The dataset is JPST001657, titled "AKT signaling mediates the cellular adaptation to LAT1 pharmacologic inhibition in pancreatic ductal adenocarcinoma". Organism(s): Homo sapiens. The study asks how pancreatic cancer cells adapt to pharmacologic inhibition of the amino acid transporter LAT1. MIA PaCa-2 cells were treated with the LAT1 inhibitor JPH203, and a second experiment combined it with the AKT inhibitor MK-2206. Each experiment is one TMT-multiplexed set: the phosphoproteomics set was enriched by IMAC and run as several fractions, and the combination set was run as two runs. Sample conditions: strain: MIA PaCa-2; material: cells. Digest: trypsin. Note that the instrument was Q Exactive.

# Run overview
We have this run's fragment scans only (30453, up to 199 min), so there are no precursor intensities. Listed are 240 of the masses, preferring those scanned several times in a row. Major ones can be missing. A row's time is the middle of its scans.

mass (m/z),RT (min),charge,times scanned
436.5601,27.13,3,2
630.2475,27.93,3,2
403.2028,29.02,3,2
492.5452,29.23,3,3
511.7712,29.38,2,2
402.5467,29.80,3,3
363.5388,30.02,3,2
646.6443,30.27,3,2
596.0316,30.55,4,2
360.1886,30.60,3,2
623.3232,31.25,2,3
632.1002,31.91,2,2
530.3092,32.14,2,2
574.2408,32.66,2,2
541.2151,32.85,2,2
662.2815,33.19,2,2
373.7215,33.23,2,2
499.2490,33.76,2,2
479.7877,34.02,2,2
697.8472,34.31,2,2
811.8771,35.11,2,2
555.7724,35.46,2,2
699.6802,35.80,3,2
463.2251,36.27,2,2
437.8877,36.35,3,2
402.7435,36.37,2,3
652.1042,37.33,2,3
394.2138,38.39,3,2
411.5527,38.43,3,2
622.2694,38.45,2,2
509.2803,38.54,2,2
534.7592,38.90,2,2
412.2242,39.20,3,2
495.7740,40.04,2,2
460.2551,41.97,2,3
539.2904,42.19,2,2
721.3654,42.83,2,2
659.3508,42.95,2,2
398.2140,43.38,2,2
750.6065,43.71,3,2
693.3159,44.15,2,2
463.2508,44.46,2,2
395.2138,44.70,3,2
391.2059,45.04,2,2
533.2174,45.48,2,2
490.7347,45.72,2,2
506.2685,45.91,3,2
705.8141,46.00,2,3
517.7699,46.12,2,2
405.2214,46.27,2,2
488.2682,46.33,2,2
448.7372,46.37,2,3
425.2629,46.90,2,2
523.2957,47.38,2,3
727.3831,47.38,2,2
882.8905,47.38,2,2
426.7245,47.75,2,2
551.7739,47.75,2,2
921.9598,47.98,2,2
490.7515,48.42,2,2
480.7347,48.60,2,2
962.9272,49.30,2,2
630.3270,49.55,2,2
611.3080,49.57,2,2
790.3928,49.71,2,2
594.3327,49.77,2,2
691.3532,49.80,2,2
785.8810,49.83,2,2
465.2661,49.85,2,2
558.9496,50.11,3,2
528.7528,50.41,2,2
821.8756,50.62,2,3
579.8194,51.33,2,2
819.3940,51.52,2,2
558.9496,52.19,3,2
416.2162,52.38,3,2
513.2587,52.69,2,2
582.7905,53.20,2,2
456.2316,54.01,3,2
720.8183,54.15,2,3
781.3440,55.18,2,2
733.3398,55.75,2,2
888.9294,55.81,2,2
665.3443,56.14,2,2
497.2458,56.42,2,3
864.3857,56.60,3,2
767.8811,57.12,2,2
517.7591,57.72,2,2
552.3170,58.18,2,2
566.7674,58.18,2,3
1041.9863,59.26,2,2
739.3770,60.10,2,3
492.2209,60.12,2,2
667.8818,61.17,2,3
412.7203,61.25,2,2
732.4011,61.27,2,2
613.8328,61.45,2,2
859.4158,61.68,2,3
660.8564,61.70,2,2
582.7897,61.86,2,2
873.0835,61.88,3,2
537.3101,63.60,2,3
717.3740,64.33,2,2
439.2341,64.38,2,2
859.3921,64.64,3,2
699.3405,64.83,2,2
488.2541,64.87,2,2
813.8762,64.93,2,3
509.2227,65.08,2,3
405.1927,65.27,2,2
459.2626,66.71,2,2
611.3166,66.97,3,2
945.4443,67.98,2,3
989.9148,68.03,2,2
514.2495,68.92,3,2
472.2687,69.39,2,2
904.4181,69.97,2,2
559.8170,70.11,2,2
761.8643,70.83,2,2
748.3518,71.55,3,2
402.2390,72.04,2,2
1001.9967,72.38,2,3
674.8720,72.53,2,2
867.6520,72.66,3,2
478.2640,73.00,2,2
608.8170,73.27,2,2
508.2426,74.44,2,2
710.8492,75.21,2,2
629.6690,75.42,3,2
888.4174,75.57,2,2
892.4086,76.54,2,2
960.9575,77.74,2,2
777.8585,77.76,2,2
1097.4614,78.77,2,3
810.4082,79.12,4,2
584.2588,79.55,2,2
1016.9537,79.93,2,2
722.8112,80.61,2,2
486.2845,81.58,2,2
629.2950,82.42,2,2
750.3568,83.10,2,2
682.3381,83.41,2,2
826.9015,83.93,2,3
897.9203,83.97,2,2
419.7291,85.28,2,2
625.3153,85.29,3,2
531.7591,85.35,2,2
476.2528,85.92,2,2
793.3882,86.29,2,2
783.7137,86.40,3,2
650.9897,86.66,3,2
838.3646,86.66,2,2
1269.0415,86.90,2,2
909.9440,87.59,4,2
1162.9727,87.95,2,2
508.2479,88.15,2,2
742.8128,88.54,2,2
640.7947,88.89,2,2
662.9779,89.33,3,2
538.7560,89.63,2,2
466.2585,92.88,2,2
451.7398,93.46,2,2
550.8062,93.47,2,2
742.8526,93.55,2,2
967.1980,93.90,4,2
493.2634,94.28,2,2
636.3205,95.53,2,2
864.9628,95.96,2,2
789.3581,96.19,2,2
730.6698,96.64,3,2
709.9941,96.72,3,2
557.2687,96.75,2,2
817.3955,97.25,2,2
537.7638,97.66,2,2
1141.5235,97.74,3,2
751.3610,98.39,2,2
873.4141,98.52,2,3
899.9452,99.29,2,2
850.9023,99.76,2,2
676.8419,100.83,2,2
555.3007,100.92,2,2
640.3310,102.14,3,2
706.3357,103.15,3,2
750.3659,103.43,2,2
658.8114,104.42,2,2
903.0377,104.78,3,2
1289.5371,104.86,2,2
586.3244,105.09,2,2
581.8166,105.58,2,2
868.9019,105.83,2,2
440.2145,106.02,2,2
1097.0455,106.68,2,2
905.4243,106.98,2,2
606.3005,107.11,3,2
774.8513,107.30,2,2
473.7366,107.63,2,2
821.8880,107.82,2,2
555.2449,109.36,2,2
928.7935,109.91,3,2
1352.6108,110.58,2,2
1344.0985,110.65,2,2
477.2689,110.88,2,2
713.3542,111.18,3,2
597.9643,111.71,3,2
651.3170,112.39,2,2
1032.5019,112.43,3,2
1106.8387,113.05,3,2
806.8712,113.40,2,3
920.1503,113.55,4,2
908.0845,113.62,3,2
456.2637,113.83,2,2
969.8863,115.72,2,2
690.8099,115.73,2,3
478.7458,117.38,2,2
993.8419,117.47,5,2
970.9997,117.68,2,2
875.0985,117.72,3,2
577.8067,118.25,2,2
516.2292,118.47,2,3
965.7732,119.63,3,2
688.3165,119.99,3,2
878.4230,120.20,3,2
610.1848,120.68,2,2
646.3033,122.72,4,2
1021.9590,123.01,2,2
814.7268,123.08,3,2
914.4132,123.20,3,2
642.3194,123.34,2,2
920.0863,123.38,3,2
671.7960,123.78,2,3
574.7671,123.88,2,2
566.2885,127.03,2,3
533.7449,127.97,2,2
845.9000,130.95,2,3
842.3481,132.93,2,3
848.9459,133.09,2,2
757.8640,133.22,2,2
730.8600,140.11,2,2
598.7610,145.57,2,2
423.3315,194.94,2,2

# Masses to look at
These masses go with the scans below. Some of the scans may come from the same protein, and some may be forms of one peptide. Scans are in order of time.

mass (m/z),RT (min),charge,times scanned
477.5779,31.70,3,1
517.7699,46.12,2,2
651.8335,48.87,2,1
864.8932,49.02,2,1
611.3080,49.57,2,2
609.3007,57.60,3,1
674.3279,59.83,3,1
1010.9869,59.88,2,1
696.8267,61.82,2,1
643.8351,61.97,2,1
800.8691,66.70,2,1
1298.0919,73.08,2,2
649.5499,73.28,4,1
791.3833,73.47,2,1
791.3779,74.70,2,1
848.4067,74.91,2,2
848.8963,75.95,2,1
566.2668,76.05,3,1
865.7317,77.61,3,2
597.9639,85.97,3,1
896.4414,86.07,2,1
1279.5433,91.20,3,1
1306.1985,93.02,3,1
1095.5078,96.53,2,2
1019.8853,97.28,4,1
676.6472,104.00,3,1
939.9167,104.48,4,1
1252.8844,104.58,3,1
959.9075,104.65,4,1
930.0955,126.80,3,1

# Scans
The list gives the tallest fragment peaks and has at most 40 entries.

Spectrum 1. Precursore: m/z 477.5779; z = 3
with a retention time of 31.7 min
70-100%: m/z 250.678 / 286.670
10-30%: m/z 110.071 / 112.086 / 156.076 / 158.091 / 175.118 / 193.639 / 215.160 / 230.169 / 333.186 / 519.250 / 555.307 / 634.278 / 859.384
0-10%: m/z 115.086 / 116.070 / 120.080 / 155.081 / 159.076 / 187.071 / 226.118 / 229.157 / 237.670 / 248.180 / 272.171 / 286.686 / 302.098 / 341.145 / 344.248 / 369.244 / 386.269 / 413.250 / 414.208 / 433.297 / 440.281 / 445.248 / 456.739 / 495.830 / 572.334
Explained peaks:
175.118,y1+
333.186,y3+
519.250,y5+
634.278,y6+
859.384,y9+
386.269,b1+
193.639,b1++
229.157,b2++
572.334,b3+
286.670,b3++
456.739,b7++
158.091,y1-NH3+
440.281,b2-NH3+
555.307,b3-NH3+
155.081,internal PG
159.076,internal AS
187.071,internal AD
226.118,internal PGA
302.098,internal DGE
341.145,internal ADPG
112.086,R-NH3 immonium
230.169,tag ion
Peptide matches:
#1 [TMT6plex]-RADPGADGEASR (prob. 0.99)

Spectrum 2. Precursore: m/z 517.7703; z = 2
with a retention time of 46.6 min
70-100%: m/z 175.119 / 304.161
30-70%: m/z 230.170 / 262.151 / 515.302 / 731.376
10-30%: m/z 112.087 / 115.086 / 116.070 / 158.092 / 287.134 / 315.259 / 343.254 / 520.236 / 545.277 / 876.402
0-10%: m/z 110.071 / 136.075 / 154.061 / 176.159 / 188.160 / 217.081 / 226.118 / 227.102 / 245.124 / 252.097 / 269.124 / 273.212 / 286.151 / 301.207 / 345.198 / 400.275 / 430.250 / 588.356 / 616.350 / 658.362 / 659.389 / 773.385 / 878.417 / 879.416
Explained peaks:
175.119,y1+
304.161,y2+
343.254,b1+
400.275,b2+
616.350,b4+
731.376,b5+
158.092,y1-NH3+
286.151,y2-H2O+
287.134,y2-NH3+
315.259,a1+
588.356,a4+
217.081,internal ES
112.087,R-NH3 immonium
230.170,tag ion
Peptide matches:
#1 [TMT6plex]-LGESDER (prob. 0.80)
#2 none of these (prob. 0.20)

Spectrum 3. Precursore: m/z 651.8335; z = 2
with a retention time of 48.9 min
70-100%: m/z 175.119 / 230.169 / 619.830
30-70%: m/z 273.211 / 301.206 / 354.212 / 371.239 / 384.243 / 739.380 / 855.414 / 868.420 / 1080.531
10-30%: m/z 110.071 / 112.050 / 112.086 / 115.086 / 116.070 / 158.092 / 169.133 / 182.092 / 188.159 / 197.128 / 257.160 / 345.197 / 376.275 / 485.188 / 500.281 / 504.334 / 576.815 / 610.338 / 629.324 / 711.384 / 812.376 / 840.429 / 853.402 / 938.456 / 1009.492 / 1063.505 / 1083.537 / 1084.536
Explained peaks:
175.119,y1+
371.239,y3+
500.281,y4+
629.324,y5+
855.414,y7+
301.206,b1+
158.092,y1-NH3+
257.160,y2-NH3+
354.212,y3-NH3+
938.456,y8-CH4SO+
384.243,b2-CH4SO+
610.338,b4-CH4SO+
739.380,b5-CH4SO+
868.420,b6-CH4SO+
273.211,a1+
619.830,prec-CH4SO++
485.188,internal PEEE
112.086,R-NH3 immonium
230.169,tag ion
Peptide matches:
#1 [TMT6plex]-AM[Oxidation]PEEEPVR (prob. 0.99)

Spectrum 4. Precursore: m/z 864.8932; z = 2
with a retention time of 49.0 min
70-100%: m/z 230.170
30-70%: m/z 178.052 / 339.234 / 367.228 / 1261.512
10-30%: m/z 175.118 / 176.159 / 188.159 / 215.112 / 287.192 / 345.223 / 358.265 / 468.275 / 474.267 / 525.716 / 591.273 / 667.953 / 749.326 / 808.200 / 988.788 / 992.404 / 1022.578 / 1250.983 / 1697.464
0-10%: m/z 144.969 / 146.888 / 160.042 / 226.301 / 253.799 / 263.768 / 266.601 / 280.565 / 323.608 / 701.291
Explained peaks:
175.118,y1+
345.223,y3+
474.267,y4+
749.326,y6+
992.404,y8+
1261.512,y11+
367.228,b1+
468.275,b2+
215.112,y2-NH3+
339.234,a1+
230.170,tag ion
Peptide matches:
#1 [TMT6plex]-HTPGDQDC[Carbamidomethyl]DELGR (prob. 0.99)

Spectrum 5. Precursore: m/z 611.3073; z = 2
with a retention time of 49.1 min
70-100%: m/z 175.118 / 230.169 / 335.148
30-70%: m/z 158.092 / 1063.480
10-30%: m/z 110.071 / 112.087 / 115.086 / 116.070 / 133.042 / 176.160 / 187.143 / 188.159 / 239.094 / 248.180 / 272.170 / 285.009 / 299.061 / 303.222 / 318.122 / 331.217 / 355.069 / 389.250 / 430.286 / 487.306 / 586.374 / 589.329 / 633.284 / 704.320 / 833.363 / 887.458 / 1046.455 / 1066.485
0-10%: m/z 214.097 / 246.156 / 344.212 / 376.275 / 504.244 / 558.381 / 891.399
Explained peaks:
175.118,y1+
389.250,y3+
589.329,y5+
344.212,b1+
504.244,b2+
633.284,b3+
704.320,b4+
833.363,b5+
158.092,y1-NH3+
112.087,R-NH3 immonium
133.042,C(cam) immonium
230.169,tag ion
Peptide matches:
#1 [TMT6plex]-NC[Carbamidomethyl]EAETLR (prob. 0.99)

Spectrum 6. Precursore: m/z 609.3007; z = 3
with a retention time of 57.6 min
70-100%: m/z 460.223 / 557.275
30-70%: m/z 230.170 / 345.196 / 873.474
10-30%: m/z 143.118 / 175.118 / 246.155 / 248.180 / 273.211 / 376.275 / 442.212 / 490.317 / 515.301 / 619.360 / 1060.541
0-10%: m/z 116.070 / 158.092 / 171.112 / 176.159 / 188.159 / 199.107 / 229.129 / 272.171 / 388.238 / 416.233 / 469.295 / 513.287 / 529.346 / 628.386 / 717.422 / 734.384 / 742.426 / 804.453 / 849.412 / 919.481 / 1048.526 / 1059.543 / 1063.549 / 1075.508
Explained peaks:
376.275,y1+
490.317,y2+
619.360,y3+
734.384,y4+
849.412,y5+
1075.508,y7+
345.196,b1+
460.223,b2+
557.275,b3+
442.212,b2-H2O+
230.170,tag ion
Peptide matches:
#1 [TMT6plex]-DDPPPPEDDENK[TMT6plex] (prob. 0.99)

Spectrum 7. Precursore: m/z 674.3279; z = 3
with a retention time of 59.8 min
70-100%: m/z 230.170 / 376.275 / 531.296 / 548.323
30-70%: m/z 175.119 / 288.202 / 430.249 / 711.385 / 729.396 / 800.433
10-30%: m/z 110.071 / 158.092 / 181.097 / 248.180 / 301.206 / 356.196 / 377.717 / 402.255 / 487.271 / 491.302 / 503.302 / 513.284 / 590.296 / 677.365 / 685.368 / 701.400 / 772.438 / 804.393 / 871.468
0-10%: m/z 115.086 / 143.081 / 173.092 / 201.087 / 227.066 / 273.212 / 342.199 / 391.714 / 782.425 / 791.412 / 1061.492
Explained peaks:
376.275,y1+
491.302,y2+
548.323,y3+
677.365,y4+
791.412,y5+
301.206,b1+
430.249,b2+
531.296,b3+
729.396,b5+
800.433,b6+
871.468,b7+
513.284,b3-H2O+
711.385,b5-H2O+
782.425,b6-H2O+
273.212,a1+
402.255,a2+
503.302,a3+
701.400,a5+
772.438,a6+
115.086,internal AA-CO
143.081,internal AA
173.092,internal TA
201.087,internal AE
230.170,tag ion
Peptide matches:
#1 [TMT6plex]-AETPTAAEDDNEGDK[TMT6plex] (prob. 0.99)

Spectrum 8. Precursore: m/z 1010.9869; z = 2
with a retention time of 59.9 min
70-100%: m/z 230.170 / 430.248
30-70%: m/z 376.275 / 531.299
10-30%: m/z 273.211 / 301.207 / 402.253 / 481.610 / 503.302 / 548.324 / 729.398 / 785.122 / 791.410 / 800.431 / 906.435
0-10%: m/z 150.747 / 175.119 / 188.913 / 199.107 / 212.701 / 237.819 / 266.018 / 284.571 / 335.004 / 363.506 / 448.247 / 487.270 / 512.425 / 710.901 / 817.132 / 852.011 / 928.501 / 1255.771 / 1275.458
Same neutral mass as scan 7, at another charge and at about the same time. Recurring here: that scan's b1+, b2+, b3+, b5+, b6+, y1+, y3+ and y5+.
Explained peaks:
376.275,y1+
548.324,y3+
791.410,y5+
906.435,y6+
301.207,b1+
430.248,b2+
531.299,b3+
729.398,b5+
800.431,b6+
273.211,a1+
402.253,a2+
503.302,a3+
199.107,internal TP
230.170,tag ion
Peptide matches:
#1 [TMT6plex]-AETPTAAEDDNEGDK[TMT6plex] (prob. 0.99)

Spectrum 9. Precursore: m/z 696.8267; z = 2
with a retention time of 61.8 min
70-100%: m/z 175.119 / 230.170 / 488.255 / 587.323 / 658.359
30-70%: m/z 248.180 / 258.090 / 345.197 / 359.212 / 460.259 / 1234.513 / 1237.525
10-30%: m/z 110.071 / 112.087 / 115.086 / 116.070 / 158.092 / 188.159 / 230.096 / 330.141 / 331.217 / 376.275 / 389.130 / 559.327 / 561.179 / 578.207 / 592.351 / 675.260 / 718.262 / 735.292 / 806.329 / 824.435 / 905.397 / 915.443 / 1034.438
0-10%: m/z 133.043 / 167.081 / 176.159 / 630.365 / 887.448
Explained peaks:
175.119,y1+
735.292,y6+
806.329,y7+
905.397,y8+
1034.438,y9+
359.212,b1+
488.255,b2+
587.323,b3+
658.359,b4+
915.443,b6+
158.092,y1-NH3+
330.141,y3-NH3+
718.262,y6-NH3+
331.217,a1+
460.259,a2+
559.327,a3+
630.365,a4+
887.448,a6+
230.096,internal PC[Carbamidomethyl]-CO
258.090,internal PC[Carbamidomethyl]
389.130,internal PC[Carbamidomethyl]M
561.179,internal PC[Carbamidomethyl]MGD
112.087,R-NH3 immonium
133.043,C(cam) immonium
230.170,tag ion
Peptide matches:
#1 [TMT6plex]-EEVAPC[Carbamidomethyl]MGDR (prob. 0.99)

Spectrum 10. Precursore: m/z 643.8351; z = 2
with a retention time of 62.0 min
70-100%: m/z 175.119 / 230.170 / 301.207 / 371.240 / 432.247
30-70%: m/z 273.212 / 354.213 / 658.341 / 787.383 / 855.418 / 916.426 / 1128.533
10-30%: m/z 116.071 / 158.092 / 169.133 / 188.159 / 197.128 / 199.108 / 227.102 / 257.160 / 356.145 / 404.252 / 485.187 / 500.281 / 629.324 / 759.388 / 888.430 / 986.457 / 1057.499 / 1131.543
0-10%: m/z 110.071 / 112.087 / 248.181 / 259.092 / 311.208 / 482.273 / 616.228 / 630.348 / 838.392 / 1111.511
Against scan 3, the neutral mass is about 16.00 Da lighter. Shared peaks include scan 3's b1+, y1+, y3+, y4+, y5+ and y7+.
Explained peaks:
175.119,y1+
371.240,y3+
500.281,y4+
629.324,y5+
855.418,y7+
986.457,y8+
301.207,b1+
432.247,b2+
658.341,b4+
787.383,b5+
916.426,b6+
158.092,y1-NH3+
257.160,y2-NH3+
354.213,y3-NH3+
482.273,y4-H2O+
838.392,y7-NH3+
273.212,a1+
404.252,a2+
630.348,a4+
759.388,a5+
888.430,a6+
169.133,internal PV-CO
197.128,internal PV
199.108,internal PE-CO
227.102,internal PE
259.092,internal EE
356.145,internal PEE
485.187,internal PEEE
112.087,R-NH3 immonium
230.170,tag ion
Peptide matches:
#1 [TMT6plex]-AMPEEEPVR (prob. 0.99)

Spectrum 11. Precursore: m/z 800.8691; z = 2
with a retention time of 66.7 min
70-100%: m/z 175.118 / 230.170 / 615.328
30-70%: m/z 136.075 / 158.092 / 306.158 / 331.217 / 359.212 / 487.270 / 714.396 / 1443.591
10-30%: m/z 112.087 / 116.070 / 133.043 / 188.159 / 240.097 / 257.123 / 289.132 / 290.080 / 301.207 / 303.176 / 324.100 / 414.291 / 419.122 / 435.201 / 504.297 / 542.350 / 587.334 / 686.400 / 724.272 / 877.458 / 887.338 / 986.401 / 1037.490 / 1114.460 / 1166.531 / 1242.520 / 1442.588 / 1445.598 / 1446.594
Explained peaks:
175.118,y1+
306.158,y2+
435.201,y3+
724.272,y5+
887.338,y6+
986.401,y7+
1114.460,y8+
1242.520,y9+
359.212,b1+
487.270,b2+
615.328,b3+
714.396,b4+
877.458,b5+
1037.490,b6+
1166.531,b7+
158.092,y1-NH3+
289.132,y2-NH3+
331.217,a1+
587.334,a3+
686.400,a4+
257.123,internal QQ
290.080,internal C[Carbamidomethyl]E
324.100,internal YC[Carbamidomethyl]
419.122,internal C[Carbamidomethyl]EE
112.087,R-NH3 immonium
133.043,C(cam) immonium
136.075,Y immonium
230.170,tag ion
Peptide matches:
#1 [TMT6plex]-EQQVYC[Carbamidomethyl]EEMR (prob. 0.99)

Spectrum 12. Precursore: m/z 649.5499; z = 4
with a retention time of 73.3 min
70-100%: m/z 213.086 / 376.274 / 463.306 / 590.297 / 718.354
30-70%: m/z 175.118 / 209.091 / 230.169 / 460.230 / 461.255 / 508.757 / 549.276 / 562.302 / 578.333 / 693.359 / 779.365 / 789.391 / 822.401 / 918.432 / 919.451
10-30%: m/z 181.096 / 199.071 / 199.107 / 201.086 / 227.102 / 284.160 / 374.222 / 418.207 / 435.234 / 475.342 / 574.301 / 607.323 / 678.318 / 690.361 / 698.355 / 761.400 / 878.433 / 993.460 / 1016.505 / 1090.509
Explained peaks:
376.274,y1+
463.306,y2+
578.333,y3+
693.359,y4+
822.401,y5+
919.451,y6+
460.230,y6++
1016.505,y7+
508.757,y7++
374.222,b2+
461.255,b3+
590.297,b4+
718.354,b5+
789.391,b6+
918.432,b7+
562.302,a4+
690.361,a5+
761.400,a6+
199.107,internal PE-CO
201.086,internal AE
209.091,internal PE-H2O
227.102,internal PE
230.169,tag ion
Peptide matches:
#1 [TMT6plex]-GSSEQAESDNMDVPPEDDSK[TMT6plex] (prob. 0.99)

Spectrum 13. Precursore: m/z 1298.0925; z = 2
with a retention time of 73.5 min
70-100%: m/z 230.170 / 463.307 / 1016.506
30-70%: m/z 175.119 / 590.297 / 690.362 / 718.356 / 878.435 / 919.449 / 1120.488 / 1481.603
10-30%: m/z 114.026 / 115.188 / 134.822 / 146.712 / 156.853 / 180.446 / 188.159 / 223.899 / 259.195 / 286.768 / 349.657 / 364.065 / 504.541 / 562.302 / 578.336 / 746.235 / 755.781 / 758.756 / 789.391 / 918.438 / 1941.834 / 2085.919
Same neutral mass as scan 12, at another charge and at about the same time. Shared peaks include that scan's b4+, b5+, b6+, b7+, y2+, y3+, y6+ and y7+.
Explained peaks:
463.307,y2+
578.336,y3+
919.449,y6+
1016.506,y7+
590.297,b4+
718.356,b5+
789.391,b6+
918.438,b7+
1120.488,b9+
259.195,a1+
562.302,a4+
690.362,a5+
230.170,tag ion
Peptide matches:
#1 [TMT6plex]-GSSEQAESDNMDVPPEDDSK[TMT6plex] (prob. 0.90)

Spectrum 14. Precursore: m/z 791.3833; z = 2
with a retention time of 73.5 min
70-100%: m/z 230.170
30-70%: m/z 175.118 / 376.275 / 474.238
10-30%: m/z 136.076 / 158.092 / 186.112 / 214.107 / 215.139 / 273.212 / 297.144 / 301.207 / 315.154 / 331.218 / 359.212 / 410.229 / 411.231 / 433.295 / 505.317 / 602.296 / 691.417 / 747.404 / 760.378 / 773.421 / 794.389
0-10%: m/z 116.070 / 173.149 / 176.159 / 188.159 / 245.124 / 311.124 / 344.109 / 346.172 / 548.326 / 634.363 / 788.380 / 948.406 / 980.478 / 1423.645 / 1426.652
Explained peaks:
376.275,y1+
505.317,y2+
634.363,y3+
794.389,y4+
359.212,b1+
474.238,b2+
602.296,b3+
788.380,b4+
948.406,b5+
331.218,a1+
760.378,a4+
230.170,tag ion
Peptide matches:
#1 [TMT6plex]-EN[Deamidated]QWC[Carbamidomethyl]EEK[TMT6plex] (prob. 0.99)

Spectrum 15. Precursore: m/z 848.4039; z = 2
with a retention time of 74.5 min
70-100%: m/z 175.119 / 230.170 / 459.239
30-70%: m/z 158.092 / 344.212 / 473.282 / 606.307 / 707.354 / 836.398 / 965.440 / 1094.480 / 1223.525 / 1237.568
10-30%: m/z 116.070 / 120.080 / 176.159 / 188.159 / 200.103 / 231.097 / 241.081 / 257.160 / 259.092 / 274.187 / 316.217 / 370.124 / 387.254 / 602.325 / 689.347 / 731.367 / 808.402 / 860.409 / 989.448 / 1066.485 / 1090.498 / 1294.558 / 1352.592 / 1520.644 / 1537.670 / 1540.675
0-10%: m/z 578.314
Explained peaks:
175.119,y1+
274.187,y2+
473.282,y4+
602.325,y5+
731.367,y6+
860.409,y7+
989.448,y8+
1090.498,y9+
1237.568,y10+
1352.592,y11+
344.212,b1+
459.239,b2+
606.307,b3+
707.354,b4+
836.398,b5+
965.440,b6+
1094.480,b7+
1223.525,b8+
1294.558,b9+
158.092,y1-NH3+
257.160,y2-NH3+
689.347,b4-H2O+
316.217,a1+
578.314,a3+
808.402,a5+
1066.485,a7+
200.103,internal AQ
231.097,internal TE
241.081,internal EE-H2O
259.092,internal EE
120.080,F immonium
230.170,tag ion
Peptide matches:
#1 [TMT6plex]-NDFTEEEEAQVR (prob. 0.99)

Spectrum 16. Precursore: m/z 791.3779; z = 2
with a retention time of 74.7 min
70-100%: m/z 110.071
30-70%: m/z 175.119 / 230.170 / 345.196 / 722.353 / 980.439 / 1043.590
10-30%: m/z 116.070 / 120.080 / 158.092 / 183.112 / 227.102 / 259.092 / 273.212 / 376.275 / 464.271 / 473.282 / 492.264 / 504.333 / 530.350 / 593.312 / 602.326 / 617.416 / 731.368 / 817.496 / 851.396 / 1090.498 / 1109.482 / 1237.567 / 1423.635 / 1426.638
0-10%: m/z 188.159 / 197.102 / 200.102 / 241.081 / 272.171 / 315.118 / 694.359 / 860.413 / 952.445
Compared with scan 15, the neutral mass is about 114.05 Da lighter. The peaks in common include scan 15's y1+, y4+, y5+, y6+, y7+, y9+ and y10+. Shifted by that mass: that scan's b2+ to 345.196 (b1+ here), b3+ to 492.264 (b2+ here), b4+ to 593.312 (b3+ here), b5+ to 722.353 (b4+ here), b6+ to 851.396 (b5+ here).
Explained peaks:
175.119,y1+
473.282,y4+
602.326,y5+
731.368,y6+
860.413,y7+
1090.498,y9+
1237.567,y10+
345.196,b1+
492.264,b2+
593.312,b3+
722.353,b4+
851.396,b5+
980.439,b6+
1109.482,b7+
158.092,y1-NH3+
464.271,a2+
694.359,a4+
952.445,a6+
200.102,internal AQ
241.081,internal EE-H2O
259.092,internal EE
120.080,F immonium
230.170,tag ion
Peptide matches:
#1 [TMT6plex]-DFTEEEEAQVR (prob. 0.90)

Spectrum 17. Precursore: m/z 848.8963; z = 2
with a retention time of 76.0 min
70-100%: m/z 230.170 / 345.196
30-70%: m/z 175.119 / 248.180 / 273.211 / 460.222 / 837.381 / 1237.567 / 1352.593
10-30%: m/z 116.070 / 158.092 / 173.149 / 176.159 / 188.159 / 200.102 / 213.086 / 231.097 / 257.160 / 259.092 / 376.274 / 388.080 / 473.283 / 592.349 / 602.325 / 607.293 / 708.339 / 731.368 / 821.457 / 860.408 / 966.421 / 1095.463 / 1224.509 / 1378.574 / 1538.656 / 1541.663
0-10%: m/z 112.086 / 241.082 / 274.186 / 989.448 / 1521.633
Against scan 15, this peptide measures about 0.98 Da heavier. The peaks in common include scan 15's y2+, y4+, y5+, y6+, y7+, y8+, y10+ and y11+. Shifted by that mass: that scan's b1+ to 345.196, b2+ to 460.222, b3+ to 607.293, b4+ to 708.339, b5+ to 837.381.
Explained peaks:
175.119,y1+
274.186,y2+
473.283,y4+
602.325,y5+
731.368,y6+
860.408,y7+
989.448,y8+
1237.567,y10+
1352.593,y11+
345.196,b1+
460.222,b2+
607.293,b3+
708.339,b4+
837.381,b5+
966.421,b6+
1095.463,b7+
1224.509,b8+
158.092,y1-NH3+
257.160,y2-NH3+
200.102,internal AQ
213.086,internal TE-H2O
231.097,internal TE
241.082,internal EE-H2O
259.092,internal EE
112.086,R-NH3 immonium
230.170,tag ion
Peptide matches:
#1 [TMT6plex]-N[Deamidated]DFTEEEEAQVR (prob. 0.99)

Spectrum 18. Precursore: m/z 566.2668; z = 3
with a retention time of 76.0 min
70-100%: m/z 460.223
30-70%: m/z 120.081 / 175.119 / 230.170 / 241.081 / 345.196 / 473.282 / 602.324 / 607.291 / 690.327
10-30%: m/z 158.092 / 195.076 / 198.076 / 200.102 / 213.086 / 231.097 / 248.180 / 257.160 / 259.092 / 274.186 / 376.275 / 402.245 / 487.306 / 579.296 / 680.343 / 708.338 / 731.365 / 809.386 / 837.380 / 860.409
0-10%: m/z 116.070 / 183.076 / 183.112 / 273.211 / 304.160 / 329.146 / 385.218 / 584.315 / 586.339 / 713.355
Same neutral mass as scan 17, at another charge and at about the same time. Shared peaks include that scan's b4+, b5+, y1+, y2+, y4+, y5+, y6+ and y7+.
Explained peaks:
175.119,y1+
274.186,y2+
402.245,y3+
473.282,y4+
602.324,y5+
731.365,y6+
860.409,y7+
345.196,b1+
460.223,b2+
607.291,b3+
708.338,b4+
837.380,b5+
158.092,y1-NH3+
257.160,y2-NH3+
385.218,y3-NH3+
584.315,y5-H2O+
713.355,y6-H2O+
690.327,b4-H2O+
579.296,a3+
680.343,a4+
809.386,a5+
200.102,internal AQ
213.086,internal TE-H2O
231.097,internal TE
241.081,internal EE-H2O
259.092,internal EE
329.146,internal EAQ
120.081,F immonium
230.170,tag ion
Peptide matches:
#1 [TMT6plex]-N[Deamidated]DFTEEEEAQVR (prob. 0.99)

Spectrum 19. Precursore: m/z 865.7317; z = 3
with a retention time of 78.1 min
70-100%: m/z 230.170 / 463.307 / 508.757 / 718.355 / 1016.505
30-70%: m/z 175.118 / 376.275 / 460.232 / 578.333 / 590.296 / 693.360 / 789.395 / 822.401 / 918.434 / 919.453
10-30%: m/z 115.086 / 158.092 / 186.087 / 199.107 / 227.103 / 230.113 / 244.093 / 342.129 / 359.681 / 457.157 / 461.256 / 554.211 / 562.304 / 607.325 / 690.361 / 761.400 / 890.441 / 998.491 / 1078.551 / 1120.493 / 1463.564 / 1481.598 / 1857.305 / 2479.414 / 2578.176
The same neutral mass as scan 12, at another charge, but 5 min later. Shared peaks include scan 12's y2+, y3+, y4+, y5+, y6+, y6++, y7+ and y7++.
Explained peaks:
376.275,y1+
463.307,y2+
578.333,y3+
693.360,y4+
822.401,y5+
919.453,y6+
460.232,y6++
1016.505,y7+
508.757,y7++
461.256,b3+
590.296,b4+
718.355,b5+
789.395,b6+
918.434,b7+
1120.493,b9+
998.491,y7-H2O+
1463.564,b12-NH3+
562.304,a4+
690.361,a5+
761.400,a6+
890.441,a7+
199.107,internal PE-CO
227.103,internal PE
342.129,internal PED
457.157,internal PEDD
554.211,internal PPEDD
230.170,tag ion
Peptide matches:
#1 [TMT6plex]-GSSEQAESDNMDVPPEDDSK[TMT6plex] (prob. 0.99)

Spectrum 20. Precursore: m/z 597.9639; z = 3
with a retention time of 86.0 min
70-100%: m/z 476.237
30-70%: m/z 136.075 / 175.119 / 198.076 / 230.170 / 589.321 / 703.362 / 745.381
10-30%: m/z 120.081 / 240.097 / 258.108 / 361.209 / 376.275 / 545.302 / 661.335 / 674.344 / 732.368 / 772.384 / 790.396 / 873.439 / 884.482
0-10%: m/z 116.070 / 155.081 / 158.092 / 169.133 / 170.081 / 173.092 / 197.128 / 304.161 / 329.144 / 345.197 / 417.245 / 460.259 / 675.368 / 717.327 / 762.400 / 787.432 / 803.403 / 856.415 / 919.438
Explained peaks:
175.119,y1+
304.161,y2+
417.245,y3+
545.302,y4+
674.344,y5+
745.381,y6+
873.439,y7+
361.209,b1+
476.237,b2+
589.321,b3+
703.362,b4+
790.396,b5+
919.438,b6+
158.092,y1-NH3+
856.415,y7-NH3+
772.384,b5-H2O+
675.368,a4+
762.400,a5+
240.097,internal EQ-H2O
258.108,internal EQ
329.144,internal EQA
230.170,tag ion
Peptide matches:
#1 [TMT6plex]-MDLNSEQAEQLER (prob. 0.99)

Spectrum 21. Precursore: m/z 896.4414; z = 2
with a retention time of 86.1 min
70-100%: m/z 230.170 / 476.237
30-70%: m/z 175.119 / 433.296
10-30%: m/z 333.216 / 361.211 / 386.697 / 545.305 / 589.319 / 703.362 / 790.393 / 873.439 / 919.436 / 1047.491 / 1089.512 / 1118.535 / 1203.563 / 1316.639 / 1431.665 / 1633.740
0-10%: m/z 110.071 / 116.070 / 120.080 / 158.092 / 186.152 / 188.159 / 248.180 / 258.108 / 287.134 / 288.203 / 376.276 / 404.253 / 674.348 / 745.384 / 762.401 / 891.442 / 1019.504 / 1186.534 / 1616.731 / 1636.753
Same neutral mass as scan 20, at another charge and at about the same time. The peaks in common include that scan's b4+, b5+, b6+, y1+, y4+, y5+, y6+ and y7+.
Explained peaks:
175.119,y1+
545.305,y4+
674.348,y5+
745.384,y6+
873.439,y7+
1089.512,y9+
1203.563,y10+
1316.639,y11+
1431.665,y12+
361.211,b1+
476.237,b2+
589.319,b3+
703.362,b4+
790.393,b5+
919.436,b6+
1047.491,b7+
1118.535,b8+
158.092,y1-NH3+
287.134,y2-NH3+
1186.534,y10-NH3+
333.216,a1+
762.401,a5+
891.442,a6+
1019.504,a7+
258.108,internal EQ
230.170,tag ion
Peptide matches:
#1 [TMT6plex]-MDLNSEQAEQLER (prob. 0.99)

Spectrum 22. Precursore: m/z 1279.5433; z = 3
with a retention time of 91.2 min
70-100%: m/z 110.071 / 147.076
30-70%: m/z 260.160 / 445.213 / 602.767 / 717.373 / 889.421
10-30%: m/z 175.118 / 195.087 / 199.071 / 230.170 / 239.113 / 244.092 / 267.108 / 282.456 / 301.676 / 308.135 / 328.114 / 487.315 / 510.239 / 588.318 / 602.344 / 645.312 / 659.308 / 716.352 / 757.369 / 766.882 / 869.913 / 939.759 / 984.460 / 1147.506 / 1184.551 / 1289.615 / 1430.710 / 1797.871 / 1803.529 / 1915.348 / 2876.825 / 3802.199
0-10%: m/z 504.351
Explained peaks:
147.076,y1+
260.160,y2+
487.315,b2+
602.344,b3+
301.676,b3++
717.373,b4+
889.421,b6+
445.213,b6++
1147.506,b8+
602.767,b9++
659.308,b10++
757.369,b5-NH3+
239.113,internal EH-CO
244.092,internal QD
267.108,internal EH
110.071,H immonium
230.170,tag ion
Peptide matches:
#1 [TMT6plex]-TRDDGDEEGLLT[Phospho]HSEEELEHSQDTDADDGALQ (prob. 0.70)
#2 [TMT6plex]-TRDDGDEEGLLTHSEEELEHS[Phospho]QDTDADDGALQ (prob. 0.10)
#3 [TMT6plex]-TRDDGDEEGLLTHSEEELEHSQDT[Phospho]DADDGALQ (prob. 0.05)
#4 none of these (prob. 0.15)
Positional isomers that this scan does not fully resolve.

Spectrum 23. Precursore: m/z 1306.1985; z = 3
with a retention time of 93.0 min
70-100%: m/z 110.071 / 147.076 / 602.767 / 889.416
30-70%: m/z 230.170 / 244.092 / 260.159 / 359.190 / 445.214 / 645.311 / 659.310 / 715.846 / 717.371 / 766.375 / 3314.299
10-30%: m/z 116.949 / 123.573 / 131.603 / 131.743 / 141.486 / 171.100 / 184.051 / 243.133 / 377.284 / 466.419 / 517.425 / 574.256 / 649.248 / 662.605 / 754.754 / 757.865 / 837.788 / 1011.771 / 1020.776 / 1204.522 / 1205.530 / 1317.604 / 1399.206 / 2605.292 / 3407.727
Explained peaks:
147.076,y1+
260.159,y2+
717.371,b4+
359.190,b4++
889.416,b6+
445.214,b6++
574.256,b8++
1204.522,b9+
602.767,b9++
1317.604,b10+
659.310,b10++
715.846,b11++
766.375,b12++
243.133,y2-NH3+
757.865,b12-NH3++
244.092,internal QD
110.071,H immonium
230.170,tag ion
1205.530,b9+ isotope
Peptide matches:
#1 [TMT6plex]-TRDDGDEEGLLTHS[Phospho]EEELEHS[Phospho]QDTDADDGALQ (prob. 0.35)
#2 [TMT6plex]-TRDDGDEEGLLTHS[Phospho]EEELEHSQDT[Phospho]DADDGALQ (prob. 0.25)
#3 [TMT6plex]-TRDDGDEEGLLTHSEEELEHS[Phospho]QDT[Phospho]DADDGALQ (prob. 0.25)
#4 none of these (prob. 0.15)
Positional isomers that this scan does not fully resolve.

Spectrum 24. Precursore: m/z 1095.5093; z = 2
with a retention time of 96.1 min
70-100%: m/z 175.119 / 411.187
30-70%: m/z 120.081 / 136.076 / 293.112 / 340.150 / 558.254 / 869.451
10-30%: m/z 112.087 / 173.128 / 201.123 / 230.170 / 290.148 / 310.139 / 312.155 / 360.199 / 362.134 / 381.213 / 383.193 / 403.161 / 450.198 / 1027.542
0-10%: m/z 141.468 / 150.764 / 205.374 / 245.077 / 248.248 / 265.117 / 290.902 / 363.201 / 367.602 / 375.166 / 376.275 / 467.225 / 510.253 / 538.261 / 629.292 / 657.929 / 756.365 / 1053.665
Explained peaks: nothing assigned
Peptide matches: unknown

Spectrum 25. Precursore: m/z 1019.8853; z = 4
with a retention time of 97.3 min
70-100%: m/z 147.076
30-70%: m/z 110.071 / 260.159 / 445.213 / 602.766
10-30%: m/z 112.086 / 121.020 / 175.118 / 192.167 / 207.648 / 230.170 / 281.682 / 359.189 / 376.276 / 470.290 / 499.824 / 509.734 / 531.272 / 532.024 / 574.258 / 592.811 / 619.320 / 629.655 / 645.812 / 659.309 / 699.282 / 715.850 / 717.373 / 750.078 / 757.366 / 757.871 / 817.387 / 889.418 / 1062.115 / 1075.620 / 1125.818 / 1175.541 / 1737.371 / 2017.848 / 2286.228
Explained peaks:
147.076,y1+
260.159,y2+
717.373,b4+
359.189,b4++
889.418,b6+
445.213,b6++
509.734,b7++
574.258,b8++
602.766,b9++
659.309,b10++
715.850,b11++
470.290,b2-NH3+
757.366,b5-NH3+
110.071,H immonium
112.086,R-NH3 immonium
230.170,tag ion
Peptide matches:
#1 [TMT6plex]-TRDDGDEEGLLT[Phospho]HS[Phospho]EEELEHS[Phospho]QDT[Phospho]DADDGALQ (prob. 0.85)
#2 none of these (prob. 0.15)

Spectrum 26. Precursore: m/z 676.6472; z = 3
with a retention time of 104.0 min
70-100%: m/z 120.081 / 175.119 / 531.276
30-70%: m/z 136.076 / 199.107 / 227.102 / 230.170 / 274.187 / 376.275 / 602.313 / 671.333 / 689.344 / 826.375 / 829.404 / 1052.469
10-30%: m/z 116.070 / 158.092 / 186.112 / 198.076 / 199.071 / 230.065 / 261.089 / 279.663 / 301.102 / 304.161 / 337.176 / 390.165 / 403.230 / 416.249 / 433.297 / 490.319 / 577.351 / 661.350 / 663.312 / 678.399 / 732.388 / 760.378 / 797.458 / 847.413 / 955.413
Explained peaks:
175.119,y1+
274.187,y2+
403.230,y3+
663.312,y5+
826.375,y6+
955.413,y7+
1052.469,y8+
416.249,b1+
531.276,b2+
602.313,b3+
689.344,b4+
760.378,b5+
847.413,b6+
158.092,y1-NH3+
671.333,b4-H2O+
829.404,b6-H2O+
661.350,a4+
732.388,a5+
199.107,internal EP-CO
227.102,internal EP
261.089,internal ME
390.165,internal PEY
136.076,Y immonium
230.170,tag ion
Peptide matches:
#1 [TMT6plex]-WDASASEPEYMEEVR (prob. 0.99)

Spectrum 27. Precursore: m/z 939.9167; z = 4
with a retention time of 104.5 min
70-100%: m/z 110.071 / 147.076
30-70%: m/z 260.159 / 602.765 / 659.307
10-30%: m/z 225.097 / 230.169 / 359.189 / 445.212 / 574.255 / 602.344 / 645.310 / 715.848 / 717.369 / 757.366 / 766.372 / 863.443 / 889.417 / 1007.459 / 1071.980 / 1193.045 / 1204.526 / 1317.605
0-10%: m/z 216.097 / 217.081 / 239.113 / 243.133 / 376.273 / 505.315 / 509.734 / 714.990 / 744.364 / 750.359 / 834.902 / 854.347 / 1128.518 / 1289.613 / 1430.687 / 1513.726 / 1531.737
Against scan 25, the neutral mass is about 319.87 Da lighter. Recurring here: scan 25's b6++, b7++, b8++, b9++, b10++, b11++, y1+ and y2+.
Explained peaks:
147.076,y1+
260.159,y2+
602.344,b3+
717.369,b4+
359.189,b4++
889.417,b6+
445.212,b6++
509.734,b7++
574.255,b8++
1204.526,b9+
602.765,b9++
1317.605,b10+
659.307,b10++
1430.687,b11+
715.848,b11++
1531.737,b12+
766.372,b12++
834.902,b13++
1007.459,b16++
1071.980,b17++
714.990,b17+++
1128.518,b18++
1193.045,b19++
243.133,y2-NH3+
757.366,b5-NH3+
1513.726,b12-H2O+
1289.613,a10+
216.097,internal SQ
217.081,internal SE
225.097,internal HS
239.113,internal TH
110.071,H immonium
230.169,tag ion
Peptide matches:
#1 [TMT6plex]-TRDDGDEEGLLTHSEEELEHSQDTDADDGALQ (prob. 0.99)

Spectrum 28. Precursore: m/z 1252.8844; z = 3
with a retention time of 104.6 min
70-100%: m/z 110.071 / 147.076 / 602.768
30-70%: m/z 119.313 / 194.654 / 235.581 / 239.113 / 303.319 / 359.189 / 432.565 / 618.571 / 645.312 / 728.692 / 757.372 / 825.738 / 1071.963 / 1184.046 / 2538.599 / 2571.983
Same neutral mass as scan 27, at another charge and at about the same time. Recurring here: scan 27's b4++, b9++ and y1+.
Explained peaks:
147.076,y1+
359.189,b4++
602.768,b9++
757.372,b5-NH3+
1184.046,b19-H2O++
239.113,internal TH
110.071,H immonium
Peptide matches:
#1 [TMT6plex]-TRDDGDEEGLLTHSEEELEHSQDTDADDGALQ (prob. 0.60)
#2 none of these (prob. 0.40)

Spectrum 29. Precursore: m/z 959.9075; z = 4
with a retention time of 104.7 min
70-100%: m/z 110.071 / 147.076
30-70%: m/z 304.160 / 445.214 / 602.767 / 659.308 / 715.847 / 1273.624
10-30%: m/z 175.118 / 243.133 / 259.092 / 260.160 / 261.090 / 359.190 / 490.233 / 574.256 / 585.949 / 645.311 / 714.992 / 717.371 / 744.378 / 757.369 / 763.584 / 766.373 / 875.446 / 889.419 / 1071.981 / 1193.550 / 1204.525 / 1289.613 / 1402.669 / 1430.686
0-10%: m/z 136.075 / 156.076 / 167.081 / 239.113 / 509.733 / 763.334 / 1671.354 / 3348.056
Relative to scan 25, the neutral mass is about 239.91 Da lighter. The peaks in common include that scan's b6++, b7++, b8++, b9++, b10++, b11++, y1+ and y2+.
Explained peaks:
147.076,y1+
260.160,y2+
717.371,b4+
359.190,b4++
889.419,b6+
445.214,b6++
509.733,b7++
574.256,b8++
1204.525,b9+
602.767,b9++
659.308,b10++
1430.686,b11+
715.847,b11++
766.373,b12++
585.949,b14+++
1071.981,b17++
714.992,b17+++
243.133,y2-NH3+
757.369,b5-NH3+
239.113,internal TH
259.092,internal EE
110.071,H immonium
Peptide matches:
#1 [TMT6plex]-TRDDGDEEGLLTHSEEELEHS[Phospho]QDTDADDGALQ (prob. 0.50)
#2 [TMT6plex]-TRDDGDEEGLLTHSEEELEHSQDT[Phospho]DADDGALQ (prob. 0.35)
#3 none of these (prob. 0.15)
Positional isomers that this scan does not fully resolve.

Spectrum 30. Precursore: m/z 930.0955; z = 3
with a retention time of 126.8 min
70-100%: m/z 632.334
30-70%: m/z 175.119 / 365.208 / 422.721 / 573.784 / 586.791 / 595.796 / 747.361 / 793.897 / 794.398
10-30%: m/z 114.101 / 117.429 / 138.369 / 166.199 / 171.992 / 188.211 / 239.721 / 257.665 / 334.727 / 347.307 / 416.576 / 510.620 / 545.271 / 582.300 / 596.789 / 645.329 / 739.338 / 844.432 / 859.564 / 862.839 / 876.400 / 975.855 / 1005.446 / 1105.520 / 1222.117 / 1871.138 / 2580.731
Explained peaks:
175.119,y1+
632.334,y6+
747.361,y7+
876.400,y8+
1005.446,y9+
365.208,b4++
844.432,b5+
422.721,b5++
545.271,b8++
595.796,b9++
645.329,b10++
586.791,b9-H2O++
793.897,b13-H3PO4++
794.398,b13-H3PO4++ isotope
Peptide matches:
#1 [TMT6plex]-ERVDDSTGTVIS[Phospho]DVEEDAGELSR (prob. 0.98)

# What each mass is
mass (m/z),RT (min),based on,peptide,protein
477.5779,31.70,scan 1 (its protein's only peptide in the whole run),[TMT6plex]-RADPGADGEASR,POLE (rests on one peptide)
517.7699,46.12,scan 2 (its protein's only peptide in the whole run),[TMT6plex]-LGESDER (uncertain),"SEC31A, if the peptide is right (rests on one peptide)"
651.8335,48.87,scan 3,[TMT6plex]-AM[Oxidation]PEEEPVR,DDX27
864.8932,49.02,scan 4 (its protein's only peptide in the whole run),[TMT6plex]-HTPGDQDC[Carbamidomethyl]DELGR,CHTF8 (rests on one peptide)
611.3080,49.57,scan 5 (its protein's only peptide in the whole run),[TMT6plex]-NC[Carbamidomethyl]EAETLR,MYCBP2 (rests on one peptide)
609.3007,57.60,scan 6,[TMT6plex]-DDPPPPEDDENK[TMT6plex],SKP1
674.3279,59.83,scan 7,[TMT6plex]-AETPTAAEDDNEGDK[TMT6plex],EIF5B
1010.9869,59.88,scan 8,[TMT6plex]-AETPTAAEDDNEGDK[TMT6plex],EIF5B
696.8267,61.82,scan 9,[TMT6plex]-EEVAPC[Carbamidomethyl]MGDR,SPAG5
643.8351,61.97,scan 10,[TMT6plex]-AMPEEEPVR,DDX27
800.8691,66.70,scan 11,[TMT6plex]-EQQVYC[Carbamidomethyl]EEMR,MFN2
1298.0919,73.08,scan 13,[TMT6plex]-GSSEQAESDNMDVPPEDDSK[TMT6plex],ILF3
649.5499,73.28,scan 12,[TMT6plex]-GSSEQAESDNMDVPPEDDSK[TMT6plex],ILF3
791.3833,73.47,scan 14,[TMT6plex]-EN[Deamidated]QWC[Carbamidomethyl]EEK[TMT6plex],SKP1
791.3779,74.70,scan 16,[TMT6plex]-DFTEEEEAQVR,SKP1
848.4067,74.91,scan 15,[TMT6plex]-NDFTEEEEAQVR,SKP1
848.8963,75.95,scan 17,[TMT6plex]-N[Deamidated]DFTEEEEAQVR,SKP1
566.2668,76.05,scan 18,[TMT6plex]-N[Deamidated]DFTEEEEAQVR,SKP1
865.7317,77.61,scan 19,[TMT6plex]-GSSEQAESDNMDVPPEDDSK[TMT6plex],ILF3
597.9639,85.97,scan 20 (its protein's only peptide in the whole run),[TMT6plex]-MDLNSEQAEQLER,FAM98B (rests on one peptide)
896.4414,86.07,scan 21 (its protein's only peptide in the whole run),[TMT6plex]-MDLNSEQAEQLER,FAM98B (rests on one peptide)
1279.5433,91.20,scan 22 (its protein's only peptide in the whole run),[TMT6plex]-TRDDGDEEGLLT[Phospho]HSEEELEHSQDTDADDGALQ (site uncertain),RALY (or a close relative) (rests on one peptide)
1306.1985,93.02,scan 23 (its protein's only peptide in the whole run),[TMT6plex]-TRDDGDEEGLLTHS[Phospho]EEELEHS[Phospho]QDTDADDGALQ (site uncertain),RALY (or a close relative) (rests on one peptide)
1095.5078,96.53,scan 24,unlabelled,-
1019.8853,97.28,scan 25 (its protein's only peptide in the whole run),[TMT6plex]-TRDDGDEEGLLT[Phospho]HS[Phospho]EEELEHS[Phospho]QDT[Phospho]DADDGALQ,RALY (or a close relative) (rests on one peptide)
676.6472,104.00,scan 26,[TMT6plex]-WDASASEPEYMEEVR,MFN2
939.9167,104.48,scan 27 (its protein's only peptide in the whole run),[TMT6plex]-TRDDGDEEGLLTHSEEELEHSQDTDADDGALQ,RALY (or a close relative) (rests on one peptide)
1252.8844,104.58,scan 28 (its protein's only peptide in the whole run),[TMT6plex]-TRDDGDEEGLLTHSEEELEHSQDTDADDGALQ (uncertain),"RALY (or a close relative), if the peptide is right (rests on one peptide)"
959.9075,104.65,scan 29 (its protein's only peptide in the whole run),[TMT6plex]-TRDDGDEEGLLTHSEEELEHS[Phospho]QDTDADDGALQ (site uncertain),RALY (or a close relative) (rests on one peptide)
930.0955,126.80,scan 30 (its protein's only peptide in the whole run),[TMT6plex]-ERVDDSTGTVIS[Phospho]DVEEDAGELSR,SSX2IP (rests on one peptide)

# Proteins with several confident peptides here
- Scans 6, 14, 15, 16, 17 and 18: 4 peptides of S-phase kinase-associated protein 1 (SKP1, P63208). These scans cover residues 67-78, 143-154 and 156-163 of its 163 residues.
- Scans 11 and 26: 2 peptides of Mitofusin-2 (MFN2, O95140). These scans cover residues 260-274 and 385-394 of its 757 residues.